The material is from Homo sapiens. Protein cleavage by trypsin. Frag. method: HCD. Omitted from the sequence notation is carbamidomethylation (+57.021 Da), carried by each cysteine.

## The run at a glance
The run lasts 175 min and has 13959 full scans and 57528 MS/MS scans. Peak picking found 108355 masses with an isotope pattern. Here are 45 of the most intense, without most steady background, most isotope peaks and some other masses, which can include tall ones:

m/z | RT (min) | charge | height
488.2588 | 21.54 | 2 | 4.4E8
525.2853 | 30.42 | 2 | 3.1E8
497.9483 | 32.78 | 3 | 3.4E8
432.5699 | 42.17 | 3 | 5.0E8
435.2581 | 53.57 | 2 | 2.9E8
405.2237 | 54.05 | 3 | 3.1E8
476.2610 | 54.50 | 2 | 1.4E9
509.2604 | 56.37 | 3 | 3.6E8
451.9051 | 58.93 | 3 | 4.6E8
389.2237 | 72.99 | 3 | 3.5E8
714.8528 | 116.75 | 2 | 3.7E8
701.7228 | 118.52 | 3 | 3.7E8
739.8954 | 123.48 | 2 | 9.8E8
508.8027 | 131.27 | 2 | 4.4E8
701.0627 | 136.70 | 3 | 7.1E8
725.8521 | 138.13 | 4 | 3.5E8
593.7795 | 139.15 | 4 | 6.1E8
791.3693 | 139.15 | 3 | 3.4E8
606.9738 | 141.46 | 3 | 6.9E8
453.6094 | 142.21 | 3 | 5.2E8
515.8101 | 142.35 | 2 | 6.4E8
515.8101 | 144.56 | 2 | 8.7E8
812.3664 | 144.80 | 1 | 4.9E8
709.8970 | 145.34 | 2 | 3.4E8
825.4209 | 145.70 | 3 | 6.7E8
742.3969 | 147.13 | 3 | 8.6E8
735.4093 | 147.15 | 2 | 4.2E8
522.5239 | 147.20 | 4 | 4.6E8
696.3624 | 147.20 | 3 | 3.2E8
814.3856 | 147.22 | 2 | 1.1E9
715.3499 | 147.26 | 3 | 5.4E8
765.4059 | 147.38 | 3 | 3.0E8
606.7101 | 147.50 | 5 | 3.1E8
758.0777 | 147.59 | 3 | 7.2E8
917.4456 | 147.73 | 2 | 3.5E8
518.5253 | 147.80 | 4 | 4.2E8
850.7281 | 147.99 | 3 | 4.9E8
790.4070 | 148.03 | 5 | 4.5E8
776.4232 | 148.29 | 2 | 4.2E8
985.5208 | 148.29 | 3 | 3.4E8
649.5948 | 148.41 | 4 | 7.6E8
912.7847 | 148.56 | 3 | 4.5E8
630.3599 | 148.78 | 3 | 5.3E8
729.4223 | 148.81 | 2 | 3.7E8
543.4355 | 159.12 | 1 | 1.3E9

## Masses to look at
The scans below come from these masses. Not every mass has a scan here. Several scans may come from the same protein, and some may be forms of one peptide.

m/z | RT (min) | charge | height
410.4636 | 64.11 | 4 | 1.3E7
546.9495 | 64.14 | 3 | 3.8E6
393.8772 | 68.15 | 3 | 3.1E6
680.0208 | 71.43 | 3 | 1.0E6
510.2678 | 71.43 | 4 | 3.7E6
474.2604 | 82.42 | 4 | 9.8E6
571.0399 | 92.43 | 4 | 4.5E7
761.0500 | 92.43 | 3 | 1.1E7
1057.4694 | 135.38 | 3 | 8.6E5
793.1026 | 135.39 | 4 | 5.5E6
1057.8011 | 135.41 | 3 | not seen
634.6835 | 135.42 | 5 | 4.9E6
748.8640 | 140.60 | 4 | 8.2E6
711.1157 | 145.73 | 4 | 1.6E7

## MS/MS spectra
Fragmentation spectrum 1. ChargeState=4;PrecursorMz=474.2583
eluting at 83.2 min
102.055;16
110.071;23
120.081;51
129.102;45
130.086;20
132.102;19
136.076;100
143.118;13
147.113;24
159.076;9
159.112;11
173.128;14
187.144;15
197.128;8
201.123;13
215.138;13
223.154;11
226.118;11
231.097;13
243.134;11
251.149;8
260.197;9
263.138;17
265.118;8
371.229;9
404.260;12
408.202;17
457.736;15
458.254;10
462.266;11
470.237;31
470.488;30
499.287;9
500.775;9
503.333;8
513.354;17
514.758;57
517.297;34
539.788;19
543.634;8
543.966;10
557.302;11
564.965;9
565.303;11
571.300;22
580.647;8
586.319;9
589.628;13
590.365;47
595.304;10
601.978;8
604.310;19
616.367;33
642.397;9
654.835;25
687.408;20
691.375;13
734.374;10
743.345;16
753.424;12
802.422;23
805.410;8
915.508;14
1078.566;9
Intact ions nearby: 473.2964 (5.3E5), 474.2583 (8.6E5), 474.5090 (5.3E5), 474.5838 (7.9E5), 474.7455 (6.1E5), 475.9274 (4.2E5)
Annotated peaks:
y1 +K: 147.113
y3 +TR: 404.260
y4 +V: 503.333
y5 +S: 590.365
y6 +Y: 753.424
y15^3: 586.319
b2 +HI: 251.149
b7^2: 408.202
b8^2 +V: 457.736
b9^2 +N: 514.758
b10^2 +I: 571.300
y1-18: 129.102
y1-17: 130.086
a2: 223.154
imm(H): 110.071
imm(Y): 136.076
Putative peptide: HIAMHPQVNIYSVTRK (firm)

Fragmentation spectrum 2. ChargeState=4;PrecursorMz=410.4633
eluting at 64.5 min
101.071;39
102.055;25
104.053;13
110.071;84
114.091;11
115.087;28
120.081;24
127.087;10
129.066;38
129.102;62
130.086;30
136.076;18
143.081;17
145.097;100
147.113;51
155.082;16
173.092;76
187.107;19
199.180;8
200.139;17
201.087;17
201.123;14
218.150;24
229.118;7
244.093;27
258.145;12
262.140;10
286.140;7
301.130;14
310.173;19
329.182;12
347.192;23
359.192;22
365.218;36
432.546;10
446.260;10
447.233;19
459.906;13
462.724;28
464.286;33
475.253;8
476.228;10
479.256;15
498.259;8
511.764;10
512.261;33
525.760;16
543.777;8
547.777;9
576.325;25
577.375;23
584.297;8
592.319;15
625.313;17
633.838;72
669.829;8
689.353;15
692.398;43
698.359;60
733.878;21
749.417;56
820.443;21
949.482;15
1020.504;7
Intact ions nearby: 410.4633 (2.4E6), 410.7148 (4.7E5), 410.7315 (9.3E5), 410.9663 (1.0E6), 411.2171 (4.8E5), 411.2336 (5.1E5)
Annotated peaks:
y1 +K: 147.113
y2 +Y: 310.173
y3 +H: 447.233
y4 +H: 584.297
y9^2: 576.325
y10^2 +D: 633.838
y11^2 +E: 698.359
y12^2 +A: 733.878
b2 +TA: 173.092
y1-18: 129.102
y1-17: 130.086
y11-18^2: 689.353
b2-18: 155.082
a2: 145.097
int. AA-28: 115.087
int. AA: 143.081
int. AE: 201.087
int. HY: 301.130
imm(E): 102.055
imm(H): 110.071
imm(Y): 136.076
Putative peptide: TAAEDAIRNLHHYK (firm)

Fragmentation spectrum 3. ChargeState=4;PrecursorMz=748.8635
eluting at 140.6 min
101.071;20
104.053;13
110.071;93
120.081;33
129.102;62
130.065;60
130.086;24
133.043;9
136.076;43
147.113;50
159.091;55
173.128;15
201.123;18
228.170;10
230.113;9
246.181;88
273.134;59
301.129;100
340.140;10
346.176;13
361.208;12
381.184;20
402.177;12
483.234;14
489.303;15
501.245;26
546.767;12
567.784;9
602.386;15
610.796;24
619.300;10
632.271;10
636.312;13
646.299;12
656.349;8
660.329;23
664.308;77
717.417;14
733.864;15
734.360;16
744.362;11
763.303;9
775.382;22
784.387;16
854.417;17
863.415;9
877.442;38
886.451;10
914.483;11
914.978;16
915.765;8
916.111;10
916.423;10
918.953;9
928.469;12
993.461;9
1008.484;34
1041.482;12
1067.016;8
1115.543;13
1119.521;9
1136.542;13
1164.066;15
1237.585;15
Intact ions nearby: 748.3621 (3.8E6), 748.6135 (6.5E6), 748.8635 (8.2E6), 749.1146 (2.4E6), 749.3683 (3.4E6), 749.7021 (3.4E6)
Annotated peaks:
y1 +K: 147.113
y2 +V: 246.181
y3 +D: 361.208
y4 +K: 489.303
y5 +I: 602.386
y6 +D: 717.417
y7 +C: 877.442
y8 +M: 1008.484
y9 +Q: 1136.542
y10 +T: 1237.585
y10^2: 619.300
y17^2: 1067.016
y18^2 +P: 1115.543
y19^2 +P: 1164.066
b2 +HY: 301.129
b3 +T: 402.177
b4 +V: 501.245
b5 +Y: 664.308
b6^2 +P: 381.184
b9^2 +PPH: 546.767
b10^2 +Q: 610.796
b11^2 +V: 660.329
b12^2 +F: 733.864
b13^2 +T: 784.387
b22^3: 915.765
y1-18: 129.102
y1-17: 130.086
y2-18: 228.170
y9-17: 1119.521
b4-18: 483.234
b5-18: 646.299
b13-18^2: 775.382
b15-18^2: 918.953
a2: 273.134
a5: 636.312
int. TV-28: 173.128
int. TV: 201.123
int. TQ: 230.113
int. PPPHQV: 656.349
imm(Q): 101.071
imm(M): 104.053
imm(H): 110.071
imm(F): 120.081
imm(C(cam)): 133.043
imm(Y): 136.076
imm(W): 159.091
b12^2 13C: 734.360
Putative peptide: HYTVYPPPHQVFTWTQMCDIKDVK via the M+2 peak (firm)

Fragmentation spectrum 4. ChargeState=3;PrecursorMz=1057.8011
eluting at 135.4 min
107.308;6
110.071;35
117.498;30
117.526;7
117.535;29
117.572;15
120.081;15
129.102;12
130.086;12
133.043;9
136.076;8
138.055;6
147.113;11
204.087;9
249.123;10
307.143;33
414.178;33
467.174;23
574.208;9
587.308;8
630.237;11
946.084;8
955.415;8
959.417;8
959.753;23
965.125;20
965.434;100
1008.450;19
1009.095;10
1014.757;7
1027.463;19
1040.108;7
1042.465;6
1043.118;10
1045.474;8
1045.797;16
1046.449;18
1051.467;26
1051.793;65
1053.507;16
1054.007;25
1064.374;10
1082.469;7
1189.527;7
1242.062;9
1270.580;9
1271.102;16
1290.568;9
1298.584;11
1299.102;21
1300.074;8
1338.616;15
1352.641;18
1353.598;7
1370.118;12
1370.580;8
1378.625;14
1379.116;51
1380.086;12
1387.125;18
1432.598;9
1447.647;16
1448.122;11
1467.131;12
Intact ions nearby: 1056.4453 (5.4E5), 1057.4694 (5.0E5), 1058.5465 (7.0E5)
Annotated peaks:
y1 +K: 147.113
y2 +C: 307.143
y3 +C: 467.174
y4 +Y: 630.237
y16^2: 1054.007
y19^2 +FND: 1242.062
y20^2 +N: 1299.102
y21^2 +C: 1379.116
y22^2 +H: 1447.647
b3 +FEH: 414.178
b4 +C: 574.208
b8: 1064.374
b17^2: 1082.469
b19^2 +LT: 1189.527
b20^2 +Y: 1271.102
b22^2 +YC: 1432.598
y1-18: 129.102
y1-17: 130.086
y16-17^2: 1045.474
y20-17^2: 1290.568
y21-18^2: 1370.118
y21-17^2: 1370.580
a2: 249.123
prec-18^3: 1051.467
prec-17^3: 1051.793
imm(H): 110.071
imm(F): 120.081
imm(C(cam)): 133.043
imm(Y): 136.076
Putative peptide: FEHCNFNDVTTRLREN[Deamidated]ELTYYCCK via the M+1 peak (tentative); or FEHCNFNDVTTRLRENELTYYCCK via the M+2 peak (speculative); or FEHCNFN[Deamidated]DVTTRLRENELTYYCCK via the M+1 peak (speculative)
The extra dalton could be deamidation or an isotope peak.

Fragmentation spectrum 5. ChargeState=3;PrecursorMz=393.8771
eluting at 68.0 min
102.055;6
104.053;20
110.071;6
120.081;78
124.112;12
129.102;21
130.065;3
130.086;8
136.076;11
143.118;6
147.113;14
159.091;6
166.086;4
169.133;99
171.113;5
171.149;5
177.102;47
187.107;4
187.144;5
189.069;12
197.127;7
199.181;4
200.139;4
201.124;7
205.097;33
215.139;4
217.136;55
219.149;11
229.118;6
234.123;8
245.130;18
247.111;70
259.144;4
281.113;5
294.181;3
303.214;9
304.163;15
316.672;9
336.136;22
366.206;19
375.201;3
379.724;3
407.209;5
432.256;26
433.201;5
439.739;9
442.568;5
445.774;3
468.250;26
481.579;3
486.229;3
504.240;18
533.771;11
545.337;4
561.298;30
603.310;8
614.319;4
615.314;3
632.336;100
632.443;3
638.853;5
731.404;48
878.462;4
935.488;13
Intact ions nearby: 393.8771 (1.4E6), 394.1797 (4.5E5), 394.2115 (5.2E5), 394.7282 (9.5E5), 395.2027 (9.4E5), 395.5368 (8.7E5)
Annotated peaks:
y1 +K: 147.113
y2 +R: 303.214
y3 +E: 432.256
y4 +E: 561.298
y5 +A: 632.336
y5^2: 316.672
y6 +V: 731.404
y6^2: 366.206
y7^2 +F: 439.739
y8 +G: 935.488
y8^2: 468.250
y9^2 +M: 533.771
b2 +LM: 245.130
y1-18: 129.102
y1-17: 130.086
y5-18: 614.319
y5-17: 615.314
a2: 217.136
int. VA-28: 143.118
int. VA: 171.113
int. GF-28: 177.102
int. MG: 189.069
int. GF: 205.097
int. GFV: 304.163
int. MGF: 336.136
int. GFVA: 375.201
int. AEER: 486.229
imm(E): 102.055
imm(M): 104.053
imm(F): 120.081
Putative peptide: LMGFVAEERK (firm)

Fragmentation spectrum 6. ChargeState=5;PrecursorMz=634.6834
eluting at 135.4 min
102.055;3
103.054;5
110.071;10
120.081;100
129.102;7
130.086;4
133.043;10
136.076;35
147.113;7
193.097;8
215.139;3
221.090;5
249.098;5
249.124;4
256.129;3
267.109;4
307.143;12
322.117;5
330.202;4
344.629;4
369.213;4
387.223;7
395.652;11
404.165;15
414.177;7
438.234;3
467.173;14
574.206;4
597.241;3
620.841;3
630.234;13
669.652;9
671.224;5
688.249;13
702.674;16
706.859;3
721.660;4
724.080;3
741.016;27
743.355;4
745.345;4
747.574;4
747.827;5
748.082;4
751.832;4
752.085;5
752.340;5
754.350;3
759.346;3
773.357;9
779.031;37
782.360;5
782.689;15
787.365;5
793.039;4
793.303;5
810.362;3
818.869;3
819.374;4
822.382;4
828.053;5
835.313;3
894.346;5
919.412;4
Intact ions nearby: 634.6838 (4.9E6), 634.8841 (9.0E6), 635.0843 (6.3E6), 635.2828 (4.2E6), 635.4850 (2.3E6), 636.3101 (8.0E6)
Annotated peaks:
y1 +K: 147.113
y2 +C: 307.143
y3 +C: 467.173
y4 +Y: 630.234
y5 +Y: 793.303
y6 +T: 894.346
y15^3: 669.652
y16^3 +V: 702.674
y17^3 +D: 741.016
y18^3 +N: 779.031
y19^3 +F: 828.053
y21^3 +CN: 919.412
b3 +FEH: 414.177
b4 +C: 574.206
b5 +N: 688.249
b5^2: 344.629
b6 +F: 835.313
b17^3: 721.660
b19^3 +LT: 793.039
y1-18: 129.102
y1-17: 130.086
b5-17: 671.224
a2: 249.124
int. LT: 215.139
int. EH-18: 249.098
int. EH: 267.109
imm(E): 102.055
imm(H): 110.071
imm(F): 120.081
imm(C(cam)): 133.043
imm(Y): 136.076
Putative peptide: FEHCNFNDVTTRLRENELTYYCCK (firm)

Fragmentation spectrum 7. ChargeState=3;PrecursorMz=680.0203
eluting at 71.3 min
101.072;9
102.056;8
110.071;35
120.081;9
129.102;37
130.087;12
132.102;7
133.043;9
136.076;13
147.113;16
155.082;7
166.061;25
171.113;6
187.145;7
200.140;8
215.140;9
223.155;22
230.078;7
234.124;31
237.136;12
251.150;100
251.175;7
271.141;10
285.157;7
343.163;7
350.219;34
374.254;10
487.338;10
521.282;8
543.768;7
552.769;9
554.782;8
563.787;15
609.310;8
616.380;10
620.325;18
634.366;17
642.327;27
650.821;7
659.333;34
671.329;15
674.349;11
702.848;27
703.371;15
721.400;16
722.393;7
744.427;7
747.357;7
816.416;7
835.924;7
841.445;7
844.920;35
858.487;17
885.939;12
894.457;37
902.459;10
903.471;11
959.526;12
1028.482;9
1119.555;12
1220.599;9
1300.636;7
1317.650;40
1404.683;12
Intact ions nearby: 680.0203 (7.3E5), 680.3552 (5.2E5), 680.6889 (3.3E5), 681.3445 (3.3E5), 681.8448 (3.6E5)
Annotated peaks:
y1 +K: 147.113
y3 +RA: 374.254
y4 +L: 487.338
y5 +E: 616.380
y6 +Q: 744.427
y7 +N: 858.487
y8 +T: 959.526
y9 +C: 1119.555
y10 +T: 1220.599
y11 +P: 1317.650
y11^2: 659.333
y12 +S: 1404.683
y12^2: 702.848
y14^2 +NI: 816.416
y15^2 +G: 844.920
y16^2 +V: 894.457
y17^3 +H: 642.327
b2 +LH: 251.150
b3 +V: 350.219
b5 +GN: 521.282
b6 +I: 634.366
b7 +S: 721.400
y1-18: 129.102
y1-17: 130.087
y2-18: 200.140
y7-17: 841.445
y11-17: 1300.636
y11-17^2: 650.821
y15-18^2: 835.924
y16-17^2: 885.939
b9-17: 902.459
a2: 223.155
prec-17^3: 674.349
int. HV: 237.136
int. VGN: 271.141
int. GNI: 285.157
imm(Q): 101.072
imm(E): 102.056
imm(H): 110.071
imm(C(cam)): 133.043
Putative peptide: LHVGNISPTCTNQELRAK (firm)

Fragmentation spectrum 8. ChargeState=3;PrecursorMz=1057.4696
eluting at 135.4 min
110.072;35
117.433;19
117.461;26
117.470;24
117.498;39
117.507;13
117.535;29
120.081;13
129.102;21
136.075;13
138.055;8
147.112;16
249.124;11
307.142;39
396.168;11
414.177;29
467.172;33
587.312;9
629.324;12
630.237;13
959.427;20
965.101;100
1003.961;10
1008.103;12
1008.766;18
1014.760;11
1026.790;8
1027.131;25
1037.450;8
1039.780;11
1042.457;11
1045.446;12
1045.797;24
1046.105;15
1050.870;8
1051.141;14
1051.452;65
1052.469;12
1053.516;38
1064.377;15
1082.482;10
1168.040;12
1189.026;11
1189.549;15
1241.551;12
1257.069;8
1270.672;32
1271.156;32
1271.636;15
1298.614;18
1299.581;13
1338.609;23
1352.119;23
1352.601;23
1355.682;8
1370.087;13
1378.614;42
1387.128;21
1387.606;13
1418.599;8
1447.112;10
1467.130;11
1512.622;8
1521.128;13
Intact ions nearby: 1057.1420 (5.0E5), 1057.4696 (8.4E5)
Annotated peaks:
y1 +K: 147.112
y2 +C: 307.142
y3 +C: 467.172
y4 +Y: 630.237
y15^2: 1003.961
y16^2 +V: 1053.516
y18^2 +ND: 1168.040
y20^2 +NF: 1298.614
y21^2 +C: 1378.614
y22^3 +H: 965.101
b3 +FEH: 414.177
b8: 1064.377
b21^2: 1352.119
y1-18: 129.102
y21-17^2: 1370.087
b3-18: 396.168
a2: 249.124
prec-18^3: 1051.141
prec-17^3: 1051.452
imm(H): 110.072
imm(F): 120.081
imm(Y): 136.075
Putative peptide: FEHCNFNDVTTRLRENELTYYCCK via the M+1 peak (good)

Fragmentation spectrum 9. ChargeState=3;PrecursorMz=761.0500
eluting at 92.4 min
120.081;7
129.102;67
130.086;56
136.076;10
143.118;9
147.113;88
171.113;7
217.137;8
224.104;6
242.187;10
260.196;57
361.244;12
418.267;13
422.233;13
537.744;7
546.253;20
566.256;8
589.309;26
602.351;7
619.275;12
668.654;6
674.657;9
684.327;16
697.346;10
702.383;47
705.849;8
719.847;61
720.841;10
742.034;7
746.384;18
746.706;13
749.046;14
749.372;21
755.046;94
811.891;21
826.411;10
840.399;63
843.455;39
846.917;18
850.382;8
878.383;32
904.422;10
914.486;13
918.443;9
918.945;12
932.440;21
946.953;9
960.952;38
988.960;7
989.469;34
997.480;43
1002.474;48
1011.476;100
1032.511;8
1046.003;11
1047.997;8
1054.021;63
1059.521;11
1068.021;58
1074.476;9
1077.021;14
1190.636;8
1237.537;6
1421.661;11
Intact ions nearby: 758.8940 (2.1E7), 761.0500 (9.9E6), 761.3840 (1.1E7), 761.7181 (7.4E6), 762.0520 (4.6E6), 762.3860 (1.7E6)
Annotated peaks:
y1 +K: 147.113
y2 +L: 260.196
y3 +T: 361.244
y4 +G: 418.267
y6 +PS: 602.351
y9 +PSG: 843.455
y9^2: 422.233
y10 +A: 914.486
y12 +YL: 1190.636
y14^2 +GR: 702.383
y16^2 +CE: 846.917
y17^2 +D: 904.422
b2 +VA: 171.113
b5 +FRD: 589.309
b7 +CE: 878.383
b9^2 +GR: 546.253
b11^2 +YL: 684.327
b12^2 +A: 719.847
b14^2 +PS: 811.891
b15^2 +G: 840.399
b17^2 +PS: 932.440
b18^2 +G: 960.952
b19^2 +T: 1011.476
b20^2 +L: 1068.021
y1-18: 129.102
y1-17: 130.086
y2-18: 242.187
b9-17: 1074.476
b9-17^2: 537.744
b10-17: 1237.537
b10-17^2: 619.275
b12-17: 1421.661
b19-18^2: 1002.474
a2: 143.118
a7: 850.382
prec-18^3: 755.046
imm(F): 120.081
imm(Y): 136.076
Putative peptide: VAFRDCEGRYLAPSGPSGTLK (firm)

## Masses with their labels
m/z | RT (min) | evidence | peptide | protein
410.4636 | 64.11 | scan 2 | TAAEDAIRNLHHYK | RBM4B (or a close relative)
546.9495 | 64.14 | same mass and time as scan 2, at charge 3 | TAAEDAIRNLHHYK | RBM4B (or a close relative)
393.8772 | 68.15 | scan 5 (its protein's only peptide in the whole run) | LMGFVAEERK | UNG (rests on one peptide)
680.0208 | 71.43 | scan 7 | LHVGNISPTCTNQELRAK | RBM4B
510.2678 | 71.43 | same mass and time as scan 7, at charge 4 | LHVGNISPTCTNQELRAK | RBM4B
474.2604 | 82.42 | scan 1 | HIAMHPQVNIYSVTRK | FSCN1
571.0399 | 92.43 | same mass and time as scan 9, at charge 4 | VAFRDCEGRYLAPSGPSGTLK | FSCN1
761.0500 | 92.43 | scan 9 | VAFRDCEGRYLAPSGPSGTLK | FSCN1
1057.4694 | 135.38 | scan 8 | FEHCNFNDVTTRLRENELTYYCCK via the M+1 peak | CD59
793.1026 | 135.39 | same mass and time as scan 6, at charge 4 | FEHCNFNDVTTRLRENELTYYCCK | CD59
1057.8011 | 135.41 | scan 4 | FEHCNFNDVTTRLREN[Deamidated]ELTYYCCK via the M+1 peak (uncertain) | CD59
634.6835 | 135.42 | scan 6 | FEHCNFNDVTTRLRENELTYYCCK | CD59
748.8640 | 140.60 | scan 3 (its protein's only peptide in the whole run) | HYTVYPPPHQVFTWTQMCDIKDVK via the M+2 peak | UNG (rests on one peptide)
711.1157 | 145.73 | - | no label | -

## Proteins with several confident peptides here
- Scans 1 and 9: 2 peptides of Fascin (FSCN1, Q16658). These scans cover residues 135-150 and 221-241 of its 493 residues.
- Scans 2 and 7: 2 peptides of RNA-binding protein 4B (RBM4B, Q9BQ04). These scans cover residues 46-59 and 80-97 of its 359 residues. 1 of the peptides could also come from a close relative.
- Scans 3 and 5: 2 peptides of Uracil-DNA glycosylase (UNG, P13051). These scans cover residues 114-147 of its 313 residues.